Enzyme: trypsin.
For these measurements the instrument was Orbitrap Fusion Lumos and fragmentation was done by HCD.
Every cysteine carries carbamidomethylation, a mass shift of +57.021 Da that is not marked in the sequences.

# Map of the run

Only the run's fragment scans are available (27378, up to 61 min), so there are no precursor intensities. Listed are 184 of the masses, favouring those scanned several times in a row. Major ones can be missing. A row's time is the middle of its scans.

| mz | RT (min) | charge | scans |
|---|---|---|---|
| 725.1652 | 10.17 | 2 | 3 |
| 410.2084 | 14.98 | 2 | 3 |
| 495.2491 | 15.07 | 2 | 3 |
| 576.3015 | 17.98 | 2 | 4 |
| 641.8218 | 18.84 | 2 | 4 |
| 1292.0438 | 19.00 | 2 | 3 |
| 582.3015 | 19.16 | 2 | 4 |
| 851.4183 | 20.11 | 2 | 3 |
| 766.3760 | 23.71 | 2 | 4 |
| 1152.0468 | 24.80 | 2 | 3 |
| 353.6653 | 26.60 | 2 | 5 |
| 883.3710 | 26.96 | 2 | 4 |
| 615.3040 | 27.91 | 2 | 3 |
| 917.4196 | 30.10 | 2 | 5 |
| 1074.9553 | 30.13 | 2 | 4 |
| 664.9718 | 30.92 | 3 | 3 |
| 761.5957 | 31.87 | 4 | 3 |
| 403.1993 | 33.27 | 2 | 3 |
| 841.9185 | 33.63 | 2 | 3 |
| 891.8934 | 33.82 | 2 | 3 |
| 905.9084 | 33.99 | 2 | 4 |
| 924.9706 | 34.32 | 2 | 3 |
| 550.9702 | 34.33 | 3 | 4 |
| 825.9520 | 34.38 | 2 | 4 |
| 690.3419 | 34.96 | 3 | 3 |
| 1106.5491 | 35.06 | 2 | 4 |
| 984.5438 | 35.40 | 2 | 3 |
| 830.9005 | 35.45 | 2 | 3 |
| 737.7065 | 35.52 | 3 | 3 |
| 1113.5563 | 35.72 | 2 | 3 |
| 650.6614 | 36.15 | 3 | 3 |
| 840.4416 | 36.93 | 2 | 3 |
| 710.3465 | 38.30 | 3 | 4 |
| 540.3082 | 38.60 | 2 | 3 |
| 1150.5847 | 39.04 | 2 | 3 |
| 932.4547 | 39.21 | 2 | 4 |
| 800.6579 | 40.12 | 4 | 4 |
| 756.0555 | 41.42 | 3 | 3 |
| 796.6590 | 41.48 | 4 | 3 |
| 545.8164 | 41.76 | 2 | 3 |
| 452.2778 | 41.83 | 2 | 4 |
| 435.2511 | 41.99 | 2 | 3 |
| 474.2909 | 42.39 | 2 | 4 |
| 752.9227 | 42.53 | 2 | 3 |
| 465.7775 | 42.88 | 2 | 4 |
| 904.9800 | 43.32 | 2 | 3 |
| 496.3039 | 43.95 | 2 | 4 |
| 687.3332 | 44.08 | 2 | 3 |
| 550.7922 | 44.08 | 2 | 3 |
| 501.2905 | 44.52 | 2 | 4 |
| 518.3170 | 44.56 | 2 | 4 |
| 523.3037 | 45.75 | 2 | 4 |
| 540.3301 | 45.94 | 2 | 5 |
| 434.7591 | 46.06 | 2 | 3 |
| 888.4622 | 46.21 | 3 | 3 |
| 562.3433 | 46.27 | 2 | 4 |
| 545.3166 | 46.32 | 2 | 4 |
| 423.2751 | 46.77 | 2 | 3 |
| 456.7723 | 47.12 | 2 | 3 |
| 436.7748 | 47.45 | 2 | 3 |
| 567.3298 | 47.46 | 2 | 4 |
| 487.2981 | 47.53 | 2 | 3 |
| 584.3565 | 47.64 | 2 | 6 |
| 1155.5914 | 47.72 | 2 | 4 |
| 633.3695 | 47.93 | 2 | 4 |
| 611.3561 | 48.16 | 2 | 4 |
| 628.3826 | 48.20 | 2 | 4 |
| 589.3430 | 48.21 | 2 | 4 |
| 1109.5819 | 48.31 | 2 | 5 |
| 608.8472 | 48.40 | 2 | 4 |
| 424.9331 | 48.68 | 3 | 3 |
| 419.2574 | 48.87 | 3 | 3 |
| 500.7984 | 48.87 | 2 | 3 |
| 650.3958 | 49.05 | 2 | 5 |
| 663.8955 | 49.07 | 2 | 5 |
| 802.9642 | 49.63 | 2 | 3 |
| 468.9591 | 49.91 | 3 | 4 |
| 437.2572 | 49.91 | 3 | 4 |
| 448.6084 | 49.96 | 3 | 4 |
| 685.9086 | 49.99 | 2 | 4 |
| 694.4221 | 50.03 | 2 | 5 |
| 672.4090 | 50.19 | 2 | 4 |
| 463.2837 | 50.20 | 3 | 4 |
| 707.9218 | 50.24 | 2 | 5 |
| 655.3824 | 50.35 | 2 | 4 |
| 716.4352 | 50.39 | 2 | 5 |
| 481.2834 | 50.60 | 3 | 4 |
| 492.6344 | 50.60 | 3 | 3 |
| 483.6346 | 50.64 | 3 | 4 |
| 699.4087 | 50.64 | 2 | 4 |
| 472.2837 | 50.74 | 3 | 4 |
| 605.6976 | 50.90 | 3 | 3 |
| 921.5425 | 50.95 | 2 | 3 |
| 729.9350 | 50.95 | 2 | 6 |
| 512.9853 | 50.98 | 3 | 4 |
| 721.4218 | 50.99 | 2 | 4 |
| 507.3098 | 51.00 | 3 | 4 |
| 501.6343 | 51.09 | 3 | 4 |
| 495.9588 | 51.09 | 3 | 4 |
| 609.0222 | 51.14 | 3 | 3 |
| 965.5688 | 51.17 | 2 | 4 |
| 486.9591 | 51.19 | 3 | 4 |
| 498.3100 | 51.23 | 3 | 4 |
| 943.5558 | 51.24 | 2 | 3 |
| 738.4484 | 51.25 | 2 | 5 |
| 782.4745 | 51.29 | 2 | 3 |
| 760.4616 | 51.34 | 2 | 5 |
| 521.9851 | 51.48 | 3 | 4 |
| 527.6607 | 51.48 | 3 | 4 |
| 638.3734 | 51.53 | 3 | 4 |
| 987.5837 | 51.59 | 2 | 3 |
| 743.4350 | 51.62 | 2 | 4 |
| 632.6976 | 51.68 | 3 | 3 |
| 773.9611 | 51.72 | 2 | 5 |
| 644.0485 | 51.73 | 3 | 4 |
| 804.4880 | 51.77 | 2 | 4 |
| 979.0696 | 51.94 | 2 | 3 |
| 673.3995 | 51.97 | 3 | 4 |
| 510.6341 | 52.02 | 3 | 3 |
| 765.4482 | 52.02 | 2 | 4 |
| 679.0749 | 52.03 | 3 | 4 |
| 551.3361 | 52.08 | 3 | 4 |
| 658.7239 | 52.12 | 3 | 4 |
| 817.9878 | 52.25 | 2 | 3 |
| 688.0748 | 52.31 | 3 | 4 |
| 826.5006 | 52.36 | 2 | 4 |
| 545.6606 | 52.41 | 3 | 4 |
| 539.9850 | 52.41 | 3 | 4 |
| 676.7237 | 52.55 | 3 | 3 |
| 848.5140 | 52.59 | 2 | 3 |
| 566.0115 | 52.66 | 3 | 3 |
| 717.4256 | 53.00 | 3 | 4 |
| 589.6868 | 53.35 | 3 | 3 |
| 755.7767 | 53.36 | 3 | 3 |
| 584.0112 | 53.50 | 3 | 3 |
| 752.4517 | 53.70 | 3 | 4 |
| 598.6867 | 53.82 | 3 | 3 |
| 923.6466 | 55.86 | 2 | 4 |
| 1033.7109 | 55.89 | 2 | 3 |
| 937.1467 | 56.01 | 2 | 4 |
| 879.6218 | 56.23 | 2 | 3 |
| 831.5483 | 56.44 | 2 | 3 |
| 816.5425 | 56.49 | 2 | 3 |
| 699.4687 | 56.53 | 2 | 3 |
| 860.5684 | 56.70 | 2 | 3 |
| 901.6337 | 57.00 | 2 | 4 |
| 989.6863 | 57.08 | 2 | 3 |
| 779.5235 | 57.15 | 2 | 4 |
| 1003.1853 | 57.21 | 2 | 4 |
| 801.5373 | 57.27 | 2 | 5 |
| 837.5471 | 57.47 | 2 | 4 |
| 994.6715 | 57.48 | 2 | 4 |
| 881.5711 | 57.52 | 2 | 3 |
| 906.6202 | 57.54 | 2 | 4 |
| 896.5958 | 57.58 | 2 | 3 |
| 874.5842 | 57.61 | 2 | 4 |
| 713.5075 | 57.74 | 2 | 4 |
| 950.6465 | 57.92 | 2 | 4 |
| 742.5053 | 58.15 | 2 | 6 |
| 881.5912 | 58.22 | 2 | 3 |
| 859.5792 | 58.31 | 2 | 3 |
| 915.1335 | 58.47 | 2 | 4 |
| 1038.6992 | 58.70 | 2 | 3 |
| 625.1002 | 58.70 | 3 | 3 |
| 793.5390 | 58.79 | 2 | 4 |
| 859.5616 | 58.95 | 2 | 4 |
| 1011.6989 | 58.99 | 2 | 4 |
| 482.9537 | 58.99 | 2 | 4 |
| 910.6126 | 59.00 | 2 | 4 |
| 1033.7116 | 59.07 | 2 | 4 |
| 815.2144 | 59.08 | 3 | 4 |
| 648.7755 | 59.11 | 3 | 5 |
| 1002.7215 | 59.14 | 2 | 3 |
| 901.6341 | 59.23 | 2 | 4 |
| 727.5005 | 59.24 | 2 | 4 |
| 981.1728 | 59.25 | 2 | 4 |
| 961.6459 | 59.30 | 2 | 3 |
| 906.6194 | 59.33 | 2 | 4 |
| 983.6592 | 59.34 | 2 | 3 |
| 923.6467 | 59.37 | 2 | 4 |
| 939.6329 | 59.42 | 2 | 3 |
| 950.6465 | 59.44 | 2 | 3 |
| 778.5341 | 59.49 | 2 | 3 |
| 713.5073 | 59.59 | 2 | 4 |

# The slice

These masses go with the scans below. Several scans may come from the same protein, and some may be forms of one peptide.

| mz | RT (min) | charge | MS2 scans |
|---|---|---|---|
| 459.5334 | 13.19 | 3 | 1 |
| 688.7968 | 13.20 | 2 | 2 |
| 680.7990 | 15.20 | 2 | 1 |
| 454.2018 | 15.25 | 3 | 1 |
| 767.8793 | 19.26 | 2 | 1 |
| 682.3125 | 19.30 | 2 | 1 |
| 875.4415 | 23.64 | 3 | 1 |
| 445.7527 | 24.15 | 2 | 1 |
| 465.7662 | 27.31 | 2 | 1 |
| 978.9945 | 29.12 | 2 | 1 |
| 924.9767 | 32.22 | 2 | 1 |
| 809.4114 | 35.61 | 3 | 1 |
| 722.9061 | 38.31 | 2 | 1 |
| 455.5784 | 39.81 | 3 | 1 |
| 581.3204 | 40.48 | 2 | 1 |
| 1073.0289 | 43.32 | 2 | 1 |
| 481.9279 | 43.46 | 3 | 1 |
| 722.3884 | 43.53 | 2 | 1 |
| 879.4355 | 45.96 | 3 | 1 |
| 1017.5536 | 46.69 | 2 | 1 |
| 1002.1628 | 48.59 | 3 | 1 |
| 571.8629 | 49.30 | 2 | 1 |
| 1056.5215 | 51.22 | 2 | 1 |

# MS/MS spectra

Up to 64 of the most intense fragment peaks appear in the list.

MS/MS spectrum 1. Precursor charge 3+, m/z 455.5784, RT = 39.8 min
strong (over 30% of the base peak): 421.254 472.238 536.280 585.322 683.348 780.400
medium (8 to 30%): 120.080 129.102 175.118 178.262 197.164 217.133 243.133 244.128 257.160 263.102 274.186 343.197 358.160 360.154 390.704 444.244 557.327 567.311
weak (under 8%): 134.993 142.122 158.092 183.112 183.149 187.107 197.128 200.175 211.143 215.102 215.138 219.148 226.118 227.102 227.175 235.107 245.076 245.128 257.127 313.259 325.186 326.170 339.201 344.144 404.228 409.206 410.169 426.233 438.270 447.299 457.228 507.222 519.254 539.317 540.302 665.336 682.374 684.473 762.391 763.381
Peptide: KVDELPFDFVR (good, 95%)
Assignments: 536.280 (y4); 683.348 (y5); 585.322 (b5); 421.254 (y3); 780.400 (y6); 472.238 (b4); 557.327 (a5); 175.118 (y1); 120.080 (Imm-F); 390.704 (y6++); 217.133 (int. PF-CO); 360.154 (int. PFD); 274.186 (y2); 567.311 (b5-H2O); 263.102 (int. FD); 444.244 (a4); 343.197 (b3); 243.133 (int. EL); 257.160 (y2-NH3); 358.160 (int. DEL); 245.076 (int. DE); 235.107 (int. FD-CO); 200.175 (a2); 187.107 (int. VD-CO); 245.128 (int. PF); 344.144 (int. VDE); 325.186 (b3-H2O); 519.254 (y4-NH3); 404.228 (y3-NH3); 158.092 (y1-NH3); 215.138 (int. EL-CO); 211.143 (b2-NH3); 682.374 (b6); 410.169 (int. FDF); 665.336 (y5-H2O); 507.222 (int. PFDF); 762.391 (y6-H2O); 215.102 (int. VD); 763.381 (y6-NH3); 457.228 (int. VDEL); 326.170 (b3-NH3)

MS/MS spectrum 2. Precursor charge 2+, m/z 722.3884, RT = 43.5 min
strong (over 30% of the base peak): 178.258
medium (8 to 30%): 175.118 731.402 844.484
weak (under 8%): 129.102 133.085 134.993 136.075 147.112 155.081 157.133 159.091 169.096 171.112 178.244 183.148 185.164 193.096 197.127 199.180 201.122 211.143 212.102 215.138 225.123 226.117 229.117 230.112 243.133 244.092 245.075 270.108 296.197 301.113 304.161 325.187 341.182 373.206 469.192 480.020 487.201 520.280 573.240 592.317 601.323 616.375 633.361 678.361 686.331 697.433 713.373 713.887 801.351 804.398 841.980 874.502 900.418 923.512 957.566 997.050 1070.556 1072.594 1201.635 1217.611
Peptide: ELEDLLDALKER (firm, 99%)
Assignments: 175.118 (y1); 844.484 (y7); 731.402 (y6); 215.138 (a2); 1072.594 (y9); 1201.635 (y10); 616.375 (y5); 243.133 (b2); 469.192 (b4-H2O); 225.123 (b2-H2O); 957.566 (y8); 601.323 (y10++); 592.317 (y10-H2O++); 304.161 (y2); 713.373 (b6); 487.201 (b4)

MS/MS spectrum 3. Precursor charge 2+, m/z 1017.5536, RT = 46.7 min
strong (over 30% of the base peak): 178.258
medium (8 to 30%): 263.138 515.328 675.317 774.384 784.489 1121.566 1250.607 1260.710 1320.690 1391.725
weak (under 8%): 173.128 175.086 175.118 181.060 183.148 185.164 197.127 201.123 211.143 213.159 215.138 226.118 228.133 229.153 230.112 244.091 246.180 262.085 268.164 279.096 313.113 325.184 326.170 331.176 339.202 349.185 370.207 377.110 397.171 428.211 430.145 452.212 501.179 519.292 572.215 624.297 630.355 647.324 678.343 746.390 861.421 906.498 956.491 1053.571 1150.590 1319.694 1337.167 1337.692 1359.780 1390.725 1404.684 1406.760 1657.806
Peptide: (pyro)-QLQQGHVSIFEPGLASLVK (good, 90%)
Assignments: 1250.607 (b11); 784.489 (y8); 675.317 (b6); 1121.566 (b10); 1260.710 (y12); 774.384 (b7); 647.324 (a6); 746.390 (a7); 197.127 (a2); 861.421 (b8); 1359.780 (y13); 268.164 (int. PGL); 1404.684 (b13); 246.180 (y2); 339.202 (int. PGLA); 325.184 (a3); 956.491 (b9-H2O); 229.153 (y2-NH3); 370.207 (int. LQQ)

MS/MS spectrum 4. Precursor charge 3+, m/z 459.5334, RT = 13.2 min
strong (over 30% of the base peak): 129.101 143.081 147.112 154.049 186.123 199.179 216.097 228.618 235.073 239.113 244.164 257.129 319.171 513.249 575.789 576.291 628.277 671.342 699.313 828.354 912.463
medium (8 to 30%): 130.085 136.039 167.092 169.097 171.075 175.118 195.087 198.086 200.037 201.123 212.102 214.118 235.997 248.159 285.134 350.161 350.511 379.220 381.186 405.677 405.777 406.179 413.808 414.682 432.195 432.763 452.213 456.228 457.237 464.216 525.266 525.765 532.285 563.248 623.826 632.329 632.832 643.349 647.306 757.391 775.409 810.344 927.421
Peptide: SM(ox)TNVEADGHSGR (firm, 99%)
Assignments: 513.249 (y5); 699.313 (y7); 828.354 (y8); 319.171 (y3); 235.073 (b2); 628.277 (y6); 257.129 (y5++); 228.618 (y4++); 175.118 (y1); 464.216 (y9++); 456.228 (y4); 810.344 (y8-H2O); 927.421 (y9); 350.161 (y7++); 414.682 (y8++); 405.677 (y8-H2O++); 563.248 (y11-NH3++); 171.075 (b2-CH4SO)

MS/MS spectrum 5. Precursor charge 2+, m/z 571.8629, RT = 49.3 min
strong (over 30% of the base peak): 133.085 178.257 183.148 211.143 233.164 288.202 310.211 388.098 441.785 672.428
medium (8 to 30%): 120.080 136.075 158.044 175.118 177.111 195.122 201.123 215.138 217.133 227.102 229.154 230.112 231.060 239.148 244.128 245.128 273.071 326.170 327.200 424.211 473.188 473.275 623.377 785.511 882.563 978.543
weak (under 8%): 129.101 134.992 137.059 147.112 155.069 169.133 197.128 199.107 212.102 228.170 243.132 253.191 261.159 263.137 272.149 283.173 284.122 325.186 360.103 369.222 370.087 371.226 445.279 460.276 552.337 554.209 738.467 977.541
Peptide: FLPLVIEALK (firm, 99%)
Assignments: 441.785 (y8++); 233.164 (a2); 672.428 (y6); 120.080 (Imm-F); 882.563 (y8); 785.511 (y7); 147.112 (y1); 261.159 (b2); 460.276 (y4); 129.101 (y1-H2O)

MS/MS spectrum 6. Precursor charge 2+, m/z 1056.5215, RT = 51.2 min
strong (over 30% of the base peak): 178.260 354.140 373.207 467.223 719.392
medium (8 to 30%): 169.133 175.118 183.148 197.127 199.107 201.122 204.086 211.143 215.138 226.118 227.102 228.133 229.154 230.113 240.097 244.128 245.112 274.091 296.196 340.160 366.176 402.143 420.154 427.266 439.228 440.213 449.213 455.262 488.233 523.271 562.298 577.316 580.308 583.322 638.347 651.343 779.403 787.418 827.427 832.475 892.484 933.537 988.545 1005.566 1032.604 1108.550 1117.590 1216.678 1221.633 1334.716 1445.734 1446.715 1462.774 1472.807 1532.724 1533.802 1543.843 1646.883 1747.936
Peptide: (pyro)-QQNLLGSYDMFLPVTSSTK (good, 90%)
Assignments: 467.223 (b4); 719.392 (y7); 354.140 (b3); 439.228 (a4); 449.213 (b4-H2O); 580.308 (b5); 562.298 (b5-H2O); 832.475 (y8); 240.097 (b2); 1532.724 (y14); 523.271 (y5)

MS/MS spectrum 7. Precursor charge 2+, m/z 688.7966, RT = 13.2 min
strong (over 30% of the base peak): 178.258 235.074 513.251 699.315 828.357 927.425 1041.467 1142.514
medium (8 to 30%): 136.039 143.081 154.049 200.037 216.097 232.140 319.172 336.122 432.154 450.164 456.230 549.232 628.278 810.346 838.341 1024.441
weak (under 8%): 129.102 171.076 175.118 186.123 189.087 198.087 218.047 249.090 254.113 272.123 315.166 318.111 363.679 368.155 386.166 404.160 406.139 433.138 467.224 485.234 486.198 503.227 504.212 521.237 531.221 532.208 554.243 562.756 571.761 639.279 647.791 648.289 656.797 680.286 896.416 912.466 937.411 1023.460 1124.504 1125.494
Same neutral mass as scan 4, in a different charge state and at about the same time. Shared peaks include scan 4's y1, y3, y4, y5, y6, y7, y8 and y9.
Peptide: SM(ox)TNVEADGHSGR (firm, 99%)
Assignments: 828.357 (y8); 513.251 (y5); 699.315 (y7); 1142.514 (y11); 235.074 (b2); 927.425 (y9); 1041.467 (y10); 628.278 (y6); 319.172 (y3); 810.346 (y8-H2O); 216.097 (int. TN); 336.122 (b3); 549.232 (b5); 432.154 (b4-H2O); 450.164 (b4); 232.140 (y2); 1024.441 (y10-NH3); 456.230 (y4); 656.797 (parent-CH4SO++); 318.111 (b3-H2O); 171.076 (b2-CH4SO); 1125.494 (y11-NH3); 272.123 (b3-CH4SO); 571.761 (y11++); 175.118 (y1); 521.237 (y10++); 485.234 (b5-CH4SO); 562.756 (y11-H2O++); 680.286 (parent-NH3++); 531.221 (b5-H2O); 315.166 (int. TNV); 1124.504 (y11-H2O); 198.087 (int. TN-H2O); 433.138 (b4-NH3); 386.166 (b4-CH4SO); 532.208 (b5-NH3); 249.090 (int. M(ox)T); 1023.460 (y10-H2O)

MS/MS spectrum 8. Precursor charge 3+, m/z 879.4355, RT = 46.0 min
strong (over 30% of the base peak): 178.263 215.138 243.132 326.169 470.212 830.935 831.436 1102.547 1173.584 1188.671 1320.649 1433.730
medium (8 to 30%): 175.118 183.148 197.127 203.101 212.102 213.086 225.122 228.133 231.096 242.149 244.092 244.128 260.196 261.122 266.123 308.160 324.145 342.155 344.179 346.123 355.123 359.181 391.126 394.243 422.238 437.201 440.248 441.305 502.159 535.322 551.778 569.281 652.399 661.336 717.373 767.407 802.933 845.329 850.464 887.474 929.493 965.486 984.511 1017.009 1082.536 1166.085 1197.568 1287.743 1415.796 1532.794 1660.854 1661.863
Peptide: ELTEDQM(ox)LGAVLFAHDEFQSVIK (firm, 99%)
Assignments: 215.138 (a2); 831.436 (y15++ M+1); 326.169 (b3-H2O); 1320.649 (y11); 1173.584 (y10); 830.935 (y15++); 243.132 (b2); 1102.547 (y9); 1433.730 (y12); 887.474 (y16++); 231.096 (int. TE); 965.486 (y8); 260.196 (y2); 225.122 (b2-H2O); 717.373 (y12++); 1661.863 (y15 M+1); 203.101 (int. TE-CO); 244.092 (int. DQ); 845.329 (b7-H2O); 346.123 (int. TED); 1660.854 (y15); 1082.536 (y19++); 213.086 (int. TE-H2O); 228.133 (int. GAV); 551.778 (y9++); 850.464 (y7); 391.126 (int. DQM(ox)); 1197.568 (y21++); 242.149 (int. LGA); 1532.794 (y13); 344.179 (b3)

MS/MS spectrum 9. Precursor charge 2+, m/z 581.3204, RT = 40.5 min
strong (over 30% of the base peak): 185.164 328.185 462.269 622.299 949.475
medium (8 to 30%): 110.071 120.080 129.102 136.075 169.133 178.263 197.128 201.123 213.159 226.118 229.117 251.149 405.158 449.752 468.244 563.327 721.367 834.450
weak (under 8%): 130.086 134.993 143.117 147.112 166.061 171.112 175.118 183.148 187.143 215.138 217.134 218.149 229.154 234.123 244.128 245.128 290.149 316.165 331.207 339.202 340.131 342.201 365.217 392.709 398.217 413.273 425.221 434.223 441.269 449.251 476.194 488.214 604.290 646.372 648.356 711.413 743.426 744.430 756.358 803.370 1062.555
Peptide: VIDLVCPFAK (firm, 99%)
Assignments: 185.164 (a2); 949.475 (y8); 462.269 (y4); 328.185 (b3); 622.299 (y5); 213.159 (b2); 721.367 (y6); 120.080 (Imm-F); 834.450 (y7); 129.102 (y1-H2O); 229.117 (int. ID); 201.123 (y2-NH3); 405.158 (int. CPF); 218.149 (y2); 316.165 (int. PFA); 147.112 (y1); 1062.555 (y9); 476.194 (int. CPFA); 217.134 (int. PF-CO); 245.128 (int. PF); 441.269 (b4); 365.217 (y3); 130.086 (y1-NH3); 488.214 (int. DLVC); 342.201 (int. IDL); 413.273 (a4)

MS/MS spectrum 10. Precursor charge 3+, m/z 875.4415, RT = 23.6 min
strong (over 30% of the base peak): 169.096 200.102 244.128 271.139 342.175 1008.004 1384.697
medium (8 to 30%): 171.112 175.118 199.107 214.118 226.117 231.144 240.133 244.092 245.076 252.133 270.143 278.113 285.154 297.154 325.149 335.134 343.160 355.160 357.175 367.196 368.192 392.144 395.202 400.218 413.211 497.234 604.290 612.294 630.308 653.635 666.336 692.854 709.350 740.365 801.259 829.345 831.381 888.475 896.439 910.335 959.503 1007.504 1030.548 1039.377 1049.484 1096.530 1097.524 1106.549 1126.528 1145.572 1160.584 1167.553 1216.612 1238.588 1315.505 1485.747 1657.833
Peptide: AAAQAPTPATSTATPAADAAGKVDEAAAK (good, 90%)
Assignments: 1384.697 (y15); 200.102 (int. AAG); 271.139 (int. AAQ); 1008.004 (y22++ M+1); 342.175 (b4); 1485.747 (y16); 270.143 (int. APT); 325.149 (b4-NH3); 413.211 (b5); 368.192 (int. AQAP); 297.154 (int. QAP); 214.118 (b3); 888.475 (y9); 252.133 (int. APT-H2O); 1216.612 (y13); 357.175 (int. PATS); 1007.504 (y22++); 959.503 (y10); 692.854 (y15++); 1030.548 (y11); 1145.572 (y12); 604.290 (y6); 395.202 (b5-H2O); 1106.549 (y24++); 355.160 (int. PAAD); 400.218 (int. GKVD); 1657.833 (y18); 497.234 (int. PAADAA); 240.133 (int. PAA); 343.160 (int. EAAA); 367.196 (int. APTP)

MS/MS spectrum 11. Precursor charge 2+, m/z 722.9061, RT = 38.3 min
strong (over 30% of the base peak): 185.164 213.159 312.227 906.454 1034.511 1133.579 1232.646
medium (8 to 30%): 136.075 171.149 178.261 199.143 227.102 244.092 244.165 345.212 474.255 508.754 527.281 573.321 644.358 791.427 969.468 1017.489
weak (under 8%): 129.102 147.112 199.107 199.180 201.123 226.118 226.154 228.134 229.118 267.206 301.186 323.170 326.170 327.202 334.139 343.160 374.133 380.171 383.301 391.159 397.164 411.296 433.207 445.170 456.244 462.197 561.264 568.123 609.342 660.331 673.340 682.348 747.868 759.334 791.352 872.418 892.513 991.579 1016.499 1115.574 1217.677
Peptide: LVVVQDFAVETPK (firm, 99%)
Assignments: 213.159 (b2); 185.164 (a2); 1034.511 (y9); 312.227 (b3); 1133.579 (y10); 906.454 (y8); 1232.646 (y11); 244.165 (y2); 171.149 (int. VV-CO); 345.212 (y3); 791.427 (y7); 1017.489 (y9-NH3); 573.321 (y5); 474.255 (y4); 199.143 (int. VV); 644.358 (y6); 508.754 (y9-H2O++); 244.092 (int. QD); 433.207 (int. DFAV); 201.123 (int. VE-CO); 334.139 (int. DFA); 228.134 (int. VQ); 1016.499 (y9-H2O); 456.244 (y4-H2O); 462.197 (int. QDFA); 199.107 (int. TP); 147.112 (y1); 129.102 (y1-H2O); 226.154 (y2-H2O); 327.202 (y3-H2O); 343.160 (int. VQD); 229.118 (int. VE); 391.159 (int. QDF); 1115.574 (y10-H2O); 411.296 (b4); 383.301 (a4)

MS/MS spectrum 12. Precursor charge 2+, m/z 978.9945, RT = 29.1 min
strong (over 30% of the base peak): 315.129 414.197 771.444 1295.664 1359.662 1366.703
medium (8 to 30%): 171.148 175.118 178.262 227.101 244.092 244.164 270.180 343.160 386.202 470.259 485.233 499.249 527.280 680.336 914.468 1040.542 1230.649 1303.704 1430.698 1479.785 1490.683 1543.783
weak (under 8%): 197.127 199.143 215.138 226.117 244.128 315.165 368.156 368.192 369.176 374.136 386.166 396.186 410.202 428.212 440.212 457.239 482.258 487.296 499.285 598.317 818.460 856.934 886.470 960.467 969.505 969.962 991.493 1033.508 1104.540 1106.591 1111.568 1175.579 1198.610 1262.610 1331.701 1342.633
Peptide: AGADVIAPSAAM(ox)DGQVQAIR (firm, 99%)
Assignments: 1295.664 (y13-CH4SO); 1359.662 (y13); 1366.703 (y14-CH4SO); 771.444 (y7); 414.197 (b5); 315.129 (b4); 1430.698 (y14); 386.202 (a5); 175.118 (y1); 1479.785 (y15-CH4SO); 343.160 (int. GADV); 1543.783 (y15); 244.092 (int. GAD); 527.280 (b6); 1040.542 (y10-CH4SO); 680.336 (y13++); 1104.540 (y10); 487.296 (y4); 1262.610 (y12); 886.470 (y8); 598.317 (b7); 1198.610 (y12-CH4SO); 1033.508 (y9); 1175.579 (y11); 499.285 (a6); 969.505 (y9-CH4SO); 1342.633 (y13-NH3); 396.186 (b5-H2O)

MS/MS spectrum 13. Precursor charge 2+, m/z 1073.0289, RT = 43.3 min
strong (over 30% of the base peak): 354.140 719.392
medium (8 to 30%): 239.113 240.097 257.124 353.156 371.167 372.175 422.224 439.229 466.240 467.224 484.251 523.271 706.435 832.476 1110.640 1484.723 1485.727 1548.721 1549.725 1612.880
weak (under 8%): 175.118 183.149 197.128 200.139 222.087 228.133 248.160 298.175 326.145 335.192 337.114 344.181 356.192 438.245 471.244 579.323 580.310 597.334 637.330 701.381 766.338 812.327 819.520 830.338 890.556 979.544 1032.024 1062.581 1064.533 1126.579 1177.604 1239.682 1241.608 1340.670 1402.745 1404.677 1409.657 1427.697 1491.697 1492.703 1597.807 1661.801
Compared with scan 6, this peptide measures about 33.01 Da heavier. Recurring here: that scan's y5, y7 and y8.
Peptide: QQNLLGSYDM(ox)FLPVTSSTK (firm, 99%)
Assignments: 719.392 (y7); 354.140 (b3-NH3); 523.271 (y5); 467.224 (b4-NH3); 240.097 (b2-NH3); 1485.727 (y14-CH4SO M+1); 1484.723 (y14-CH4SO); 1549.725 (y14 M+1); 257.124 (b2); 466.240 (b4-H2O); 1548.721 (y14); 832.476 (y8); 371.167 (b3); 422.224 (y4); 353.156 (b3-H2O); 239.113 (b2-H2O); 484.251 (b4); 701.381 (y7-H2O); 580.310 (b5-NH3); 335.192 (y3); 1597.807 (y15-CH4SO); 979.544 (y9); 579.323 (b5-H2O); 1661.801 (y15); 1177.604 (y11-CH4SO); 1062.581 (y10-CH4SO); 200.139 (int. NL-CO); 1126.579 (y10); 1427.697 (y13-CH4SO); 1241.608 (y11); 248.160 (y2); 1340.670 (y12-CH4SO); 356.192 (int. QNL); 1404.677 (y12); 597.334 (b5); 228.133 (int. NL); 1492.703 (y13 M+1); 1491.697 (y13); 298.175 (int. PVT); 197.128 (int. PV); 637.330 (b6-NH3)

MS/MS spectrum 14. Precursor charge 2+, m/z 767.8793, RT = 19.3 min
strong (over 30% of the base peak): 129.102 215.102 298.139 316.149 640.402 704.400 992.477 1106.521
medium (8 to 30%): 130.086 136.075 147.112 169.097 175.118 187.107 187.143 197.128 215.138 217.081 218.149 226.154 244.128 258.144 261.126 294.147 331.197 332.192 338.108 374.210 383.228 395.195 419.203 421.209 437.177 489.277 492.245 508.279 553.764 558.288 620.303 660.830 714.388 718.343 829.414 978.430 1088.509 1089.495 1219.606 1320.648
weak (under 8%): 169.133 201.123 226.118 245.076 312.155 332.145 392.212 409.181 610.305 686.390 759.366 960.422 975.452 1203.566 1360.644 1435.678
Peptide: VDTINYDRPENAK (firm, 99%)
Assignments: 1106.521 (y9); 129.102 (y1-H2O); 316.149 (b3); 215.102 (b2); 992.477 (y8); 298.139 (b3-H2O); 187.143 (int. TI-CO); 714.388 (y6); 1089.495 (y9-NH3); 829.414 (y7); 147.112 (y1); 660.830 (y11++); 215.138 (int. TI); 136.075 (Imm-Y); 187.107 (a2); 1219.606 (y10); 492.245 (int. TINY); 130.086 (y1-NH3); 558.288 (y5); 217.081 (int. DT); 1320.648 (y11); 218.149 (y2); 718.343 (y12++); 197.128 (int. TI-H2O); 553.764 (y9++); 332.192 (y3); 1088.509 (y9-H2O); 1435.678 (y12); 759.366 (parent-NH3++); 975.452 (y8-NH3); 201.123 (y2-NH3); 1203.566 (b10); 610.305 (y10++)

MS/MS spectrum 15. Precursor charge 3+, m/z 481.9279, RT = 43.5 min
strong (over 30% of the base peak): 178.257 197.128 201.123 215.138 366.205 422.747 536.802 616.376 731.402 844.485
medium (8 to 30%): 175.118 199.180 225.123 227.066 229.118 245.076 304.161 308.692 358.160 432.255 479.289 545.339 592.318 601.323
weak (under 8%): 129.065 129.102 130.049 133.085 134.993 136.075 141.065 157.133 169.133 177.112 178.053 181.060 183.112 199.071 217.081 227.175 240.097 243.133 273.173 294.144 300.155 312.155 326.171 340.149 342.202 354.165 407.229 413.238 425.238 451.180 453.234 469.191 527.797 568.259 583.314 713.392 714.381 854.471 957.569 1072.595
The same neutral mass as scan 2, at another charge and at about the same time. The peaks in common include scan 2's y1, y2, y5, y6, y7, y8, y9 and y10++.
Peptide: ELEDLLDALKER (firm, 99%)
Assignments: 731.402 (y6); 422.747 (y7++); 616.376 (y5); 215.138 (a2); 844.485 (y7); 366.205 (y6++); 536.802 (y9++); 201.123 (int. DL-CO); 592.318 (y10-H2O++); 432.255 (y3); 479.289 (y8++); 245.076 (int. ED); 229.118 (int. DL); 545.339 (y4); 225.123 (b2-H2O); 601.323 (y10++); 308.692 (y5++); 175.118 (y1); 358.160 (int. LED); 304.161 (y2); 199.180 (int. LL-CO); 227.066 (int. ED-H2O); 340.149 (int. LED-H2O); 300.155 (int. LDA); 957.569 (y8); 342.202 (int. DLL); 469.191 (b4-H2O); 243.133 (b2); 713.392 (y6-H2O); 354.165 (b3-H2O); 714.381 (y6-NH3); 227.175 (int. LL); 217.081 (int. ED-CO); 273.173 (y4++); 1072.595 (y9); 413.238 (int. LLDA); 527.797 (y9-H2O++)

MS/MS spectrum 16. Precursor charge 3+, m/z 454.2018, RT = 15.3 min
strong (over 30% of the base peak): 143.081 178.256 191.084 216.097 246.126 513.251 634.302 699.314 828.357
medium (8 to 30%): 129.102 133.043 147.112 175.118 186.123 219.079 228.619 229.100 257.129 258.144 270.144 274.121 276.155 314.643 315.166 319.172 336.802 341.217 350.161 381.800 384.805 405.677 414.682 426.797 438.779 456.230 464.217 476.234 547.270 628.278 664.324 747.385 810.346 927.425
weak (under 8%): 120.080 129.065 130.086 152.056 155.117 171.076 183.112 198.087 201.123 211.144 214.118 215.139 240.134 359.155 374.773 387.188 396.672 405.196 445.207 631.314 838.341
Against scan 4, the neutral mass is about 15.99 Da lighter. Recurring here: that scan's y5++, y6, y7, y7++, y8, y8++, y9 and y9++. Shifted by that mass: that scan's b2 to 219.079.
Peptide: SMTNVEADGHSGR (firm, 99%)
Assignments: 828.357 (y8); 191.084 (a2); 699.314 (y7); 513.251 (y5); 628.278 (y6); 319.172 (y3); 219.079 (b2); 405.677 (y8-H2O++); 927.425 (y9); 350.161 (y7++); 414.682 (y8++); 257.129 (y5++); 810.346 (y8-H2O); 175.118 (y1); 315.166 (int. TNV); 464.217 (y9++); 228.619 (y4++); 456.230 (y4); 314.643 (y6++)

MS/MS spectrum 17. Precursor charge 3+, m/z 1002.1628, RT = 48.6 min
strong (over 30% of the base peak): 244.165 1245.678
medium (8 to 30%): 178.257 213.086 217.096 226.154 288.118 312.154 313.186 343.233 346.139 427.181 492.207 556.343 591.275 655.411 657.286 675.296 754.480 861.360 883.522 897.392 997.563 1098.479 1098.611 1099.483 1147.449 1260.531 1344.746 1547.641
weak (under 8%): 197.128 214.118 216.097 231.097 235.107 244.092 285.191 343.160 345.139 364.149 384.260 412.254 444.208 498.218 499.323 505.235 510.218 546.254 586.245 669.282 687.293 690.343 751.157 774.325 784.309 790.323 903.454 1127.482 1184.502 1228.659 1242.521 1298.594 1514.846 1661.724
Peptide: FSEPDVDAN(deam)GNITEGLVFTNEVVGGVVPK (fair, 70%); alternatively FSEPDVDANGN(deam)ITEGLVFTNEVVGGVVPK (speculative, 25%)
The doubt is over which residue is modified.
Assignments for the first candidate: 244.165 (y2); 1245.678 (y12); 343.233 (y3); 556.343 (y6); 655.411 (y7); 1098.611 (y11); 427.181 (int. PDVD); 997.563 (y10); 754.480 (y8); 675.296 (b6); 288.118 (int. TEG); 226.154 (y2-H2O); 346.139 (b3-H2O); 1547.641 (b15); 1260.531 (b12); 1344.746 (y13); 1147.449 (b11); 313.186 (int. VVGG); 213.086 (int. PD); 861.360 (b8); 312.154 (int. PDV); 217.096 (b2-H2O); 492.207 (int. FTNE); 657.286 (b6-H2O); 883.522 (y9); 499.323 (y5); 345.139 (int. TNE); 244.092 (int. NE); 498.218 (int. PDVDA); 343.160 (int. NEV); 364.149 (b3); 216.097 (int. TN); 790.323 (b7); 444.208 (int. TNEV); 214.118 (int. VGG); 1242.521 (b12-H2O); 231.097 (int. TE); 197.128 (int. VP); 235.107 (b2); 1228.659 (y12-NH3); 1514.846 (y15)

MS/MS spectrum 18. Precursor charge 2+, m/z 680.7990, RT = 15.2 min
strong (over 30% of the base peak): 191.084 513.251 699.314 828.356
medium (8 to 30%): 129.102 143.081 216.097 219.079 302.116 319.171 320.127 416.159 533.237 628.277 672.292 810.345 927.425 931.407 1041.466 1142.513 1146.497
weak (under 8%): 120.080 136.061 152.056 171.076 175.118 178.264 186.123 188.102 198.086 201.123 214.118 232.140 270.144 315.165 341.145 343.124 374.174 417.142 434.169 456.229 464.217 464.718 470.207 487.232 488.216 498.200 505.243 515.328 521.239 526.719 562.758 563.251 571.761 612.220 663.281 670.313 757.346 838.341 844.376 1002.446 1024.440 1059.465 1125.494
The same neutral mass as scan 16, in a different charge state and at about the same time. The peaks in common include scan 16's y3, y4, y5, y6, y7, y8, y9 and y9++.
Peptide: SMTNVEADGHSGR (firm, 99%)
Assignments: 828.356 (y8); 513.251 (y5); 699.314 (y7); 191.084 (a2); 216.097 (int. TN); 927.425 (y9); 628.277 (y6); 219.079 (b2); 1142.513 (y11); 1041.466 (y10); 810.345 (y8-H2O); 319.171 (y3); 533.237 (b5); 416.159 (b4-H2O); 320.127 (b3); 302.116 (b3-H2O); 175.118 (y1); 571.761 (y11++); 186.123 (int. NV-CO); 456.229 (y4); 315.165 (int. TNV); 434.169 (b4); 198.086 (int. TN-H2O); 232.140 (y2); 1125.494 (y11-NH3); 521.239 (y10++); 505.243 (a5); 1024.440 (y10-NH3); 563.251 (y11-NH3++); 417.142 (b4-NH3); 214.118 (int. NV); 188.102 (int. TN-CO); 464.718 (y9++ M+1); 562.758 (y11-H2O++); 464.217 (y9++)

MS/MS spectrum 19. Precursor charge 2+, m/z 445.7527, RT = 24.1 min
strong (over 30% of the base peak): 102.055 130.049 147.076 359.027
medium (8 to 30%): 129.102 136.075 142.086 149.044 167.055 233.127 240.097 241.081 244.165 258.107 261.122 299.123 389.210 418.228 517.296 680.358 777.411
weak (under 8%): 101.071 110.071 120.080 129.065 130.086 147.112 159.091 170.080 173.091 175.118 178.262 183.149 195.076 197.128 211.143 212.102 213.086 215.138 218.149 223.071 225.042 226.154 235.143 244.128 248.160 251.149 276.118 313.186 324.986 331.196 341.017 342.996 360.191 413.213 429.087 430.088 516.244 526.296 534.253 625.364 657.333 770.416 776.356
Peptide: IPYVSSPK (firm, 99%)
Assignments: 389.210 (y7++); 680.358 (y6); 517.296 (y5); 777.411 (y7); 244.165 (y2); 418.228 (y4); 136.075 (Imm-Y); 129.102 (y1-H2O); 147.112 (y1); 183.149 (a2); 331.196 (y3); 226.154 (y2-H2O); 360.191 (int. PYV); 211.143 (b2); 130.086 (y1-NH3); 534.253 (int. PYVSS); 313.186 (y3-H2O)

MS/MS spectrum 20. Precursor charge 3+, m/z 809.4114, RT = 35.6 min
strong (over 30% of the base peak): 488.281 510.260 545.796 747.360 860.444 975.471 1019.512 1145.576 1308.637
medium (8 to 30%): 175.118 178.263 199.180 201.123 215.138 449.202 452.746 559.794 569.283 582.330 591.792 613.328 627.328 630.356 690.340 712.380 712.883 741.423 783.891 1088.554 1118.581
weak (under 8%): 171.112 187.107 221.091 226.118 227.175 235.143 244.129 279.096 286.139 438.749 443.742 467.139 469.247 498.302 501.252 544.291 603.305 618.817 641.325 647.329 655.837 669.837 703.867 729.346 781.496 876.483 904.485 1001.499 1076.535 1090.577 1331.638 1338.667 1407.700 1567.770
Peptide: LLRDDKYDVYGLDIGSDAIER (firm, 99%)
Assignments: 747.360 (y7); 1145.576 (y11); 975.471 (y9); 860.444 (y8); 1019.512 (b8); 488.281 (y4); 510.260 (b8++); 1308.637 (y12); 783.891 (b13++); 1088.554 (y10); 613.328 (b5); 175.118 (y1); 690.340 (y6); 741.423 (b6); 449.202 (int. YGLD); 1118.581 (b9); 559.794 (b9++); 199.180 (a2); 452.746 (b7++); 443.742 (b7-H2O++); 603.305 (y5); 498.302 (b4); 286.139 (int. GLD); 279.096 (int. YD); 904.485 (b7); 221.091 (int. YG); 1001.499 (b8-H2O); 501.252 (b8-H2O++); 641.325 (b10++); 669.837 (b11++); 1407.700 (y13); 729.346 (y7-H2O); 227.175 (b2); 244.129 (int. DK); 171.112 (int. GL); 1338.667 (b11)

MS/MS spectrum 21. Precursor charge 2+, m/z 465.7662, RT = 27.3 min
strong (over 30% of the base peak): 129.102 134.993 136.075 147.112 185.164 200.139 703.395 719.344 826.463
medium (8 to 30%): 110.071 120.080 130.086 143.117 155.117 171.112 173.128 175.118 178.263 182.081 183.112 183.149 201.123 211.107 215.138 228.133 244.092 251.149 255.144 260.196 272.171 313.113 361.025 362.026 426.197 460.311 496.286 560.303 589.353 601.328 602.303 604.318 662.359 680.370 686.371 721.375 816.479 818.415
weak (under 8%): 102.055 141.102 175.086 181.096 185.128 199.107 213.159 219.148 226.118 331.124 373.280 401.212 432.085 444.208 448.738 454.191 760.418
Peptide: NLNESLLK (firm, 99%)
Assignments: 200.139 (a2); 703.395 (y6); 129.102 (y1-H2O); 147.112 (y1); 260.196 (y2); 130.086 (y1-NH3); 460.311 (y4); 589.353 (y5); 228.133 (b2); 313.113 (int. NES-H2O); 686.371 (y6-NH3); 211.107 (b2-NH3); 816.479 (y7); 444.208 (int. LNES); 331.124 (int. NES); 373.280 (y3); 454.191 (b4-NH3); 102.055 (Imm-E)

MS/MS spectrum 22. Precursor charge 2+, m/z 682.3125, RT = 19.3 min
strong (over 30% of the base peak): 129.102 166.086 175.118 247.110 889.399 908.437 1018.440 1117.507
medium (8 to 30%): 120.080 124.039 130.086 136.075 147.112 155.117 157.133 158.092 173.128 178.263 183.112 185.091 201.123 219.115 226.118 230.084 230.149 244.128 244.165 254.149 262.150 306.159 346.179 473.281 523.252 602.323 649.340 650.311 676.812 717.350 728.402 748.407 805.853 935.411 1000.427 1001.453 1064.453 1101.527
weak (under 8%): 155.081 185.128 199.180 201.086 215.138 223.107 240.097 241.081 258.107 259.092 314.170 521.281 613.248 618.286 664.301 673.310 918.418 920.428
Peptide: VM(ox)VEGDDEAQVR (firm, 99%)
Assignments: 1117.507 (y10); 247.110 (b2); 175.118 (y1); 1018.440 (y9); 889.399 (y8); 717.350 (y6); 602.323 (y5); 473.281 (y4); 183.112 (b2-CH4SO); 219.115 (a2); 158.092 (y1-NH3); 346.179 (b3); 1000.427 (y9-H2O); 650.311 (parent-CH4SO++); 673.310 (parent-H2O++)

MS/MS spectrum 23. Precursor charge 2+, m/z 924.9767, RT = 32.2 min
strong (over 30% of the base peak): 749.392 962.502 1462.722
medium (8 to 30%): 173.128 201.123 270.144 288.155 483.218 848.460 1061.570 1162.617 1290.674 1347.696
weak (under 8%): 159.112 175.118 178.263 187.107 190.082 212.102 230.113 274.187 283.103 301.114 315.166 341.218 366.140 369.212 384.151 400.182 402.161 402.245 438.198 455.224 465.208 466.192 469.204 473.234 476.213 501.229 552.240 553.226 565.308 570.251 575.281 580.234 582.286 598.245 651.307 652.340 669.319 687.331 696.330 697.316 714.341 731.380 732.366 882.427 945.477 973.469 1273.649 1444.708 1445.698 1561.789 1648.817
Peptide: SISVN(deam)GQTVNVPSYQVR (firm, 99%)
Assignments: 749.392 (y6); 962.502 (y8); 1462.722 (y13); 1162.617 (y10); 270.144 (b3-H2O); 173.128 (a2); 1061.570 (y9); 848.460 (y7); 1347.696 (y12); 201.123 (b2); 288.155 (b3); 1290.674 (y11); 175.118 (y1); 732.366 (y6-NH3); 301.114 (int. N(deam)GQ); 159.112 (int. SV-CO); 1445.698 (y13-NH3); 369.212 (b4-H2O); 652.340 (y5); 402.245 (y3); 1648.817 (y15); 402.161 (int. N(deam)GQT); 476.213 (int. PSYQ); 1444.708 (y13-H2O); 945.477 (y8-NH3); 565.308 (y4); 575.281 (int. PSYQV); 187.107 (int. SV); 669.319 (b7-H2O); 1561.789 (y14); 274.187 (y2); 1273.649 (y11-NH3); 315.166 (int. TVN); 731.380 (y6-H2O); 400.182 (int. VN(deam)GQ); 230.113 (int. QT); 687.331 (b7); 212.102 (int. QT-H2O)

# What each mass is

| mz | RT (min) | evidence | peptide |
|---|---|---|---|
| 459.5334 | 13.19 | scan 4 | SM(ox)TNVEADGHSGR |
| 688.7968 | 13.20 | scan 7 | SM(ox)TNVEADGHSGR |
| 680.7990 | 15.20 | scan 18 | SMTNVEADGHSGR |
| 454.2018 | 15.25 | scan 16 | SMTNVEADGHSGR |
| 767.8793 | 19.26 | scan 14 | VDTINYDRPENAK |
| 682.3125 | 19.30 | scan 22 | VM(ox)VEGDDEAQVR |
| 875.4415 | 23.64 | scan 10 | AAAQAPTPATSTATPAADAAGKVDEAAAK |
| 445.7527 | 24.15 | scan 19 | IPYVSSPK |
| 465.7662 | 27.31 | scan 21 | NLNESLLK |
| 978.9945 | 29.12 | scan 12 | AGADVIAPSAAM(ox)DGQVQAIR |
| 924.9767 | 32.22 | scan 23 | SISVN(deam)GQTVNVPSYQVR |
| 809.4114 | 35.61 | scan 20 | LLRDDKYDVYGLDIGSDAIER |
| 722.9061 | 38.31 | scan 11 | LVVVQDFAVETPK |
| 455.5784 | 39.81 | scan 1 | KVDELPFDFVR |
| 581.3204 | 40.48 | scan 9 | VIDLVCPFAK |
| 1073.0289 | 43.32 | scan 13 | QQNLLGSYDM(ox)FLPVTSSTK |
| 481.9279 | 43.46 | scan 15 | ELEDLLDALKER |
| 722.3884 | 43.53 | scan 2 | ELEDLLDALKER |
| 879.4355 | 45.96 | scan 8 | ELTEDQM(ox)LGAVLFAHDEFQSVIK |
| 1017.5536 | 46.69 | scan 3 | (pyro)-QLQQGHVSIFEPGLASLVK |
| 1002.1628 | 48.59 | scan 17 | FSEPDVDAN(deam)GNITEGLVFTNEVVGGVVPK (site uncertain) |
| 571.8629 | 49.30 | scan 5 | FLPLVIEALK |
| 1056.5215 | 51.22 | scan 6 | (pyro)-QQNLLGSYDMFLPVTSSTK |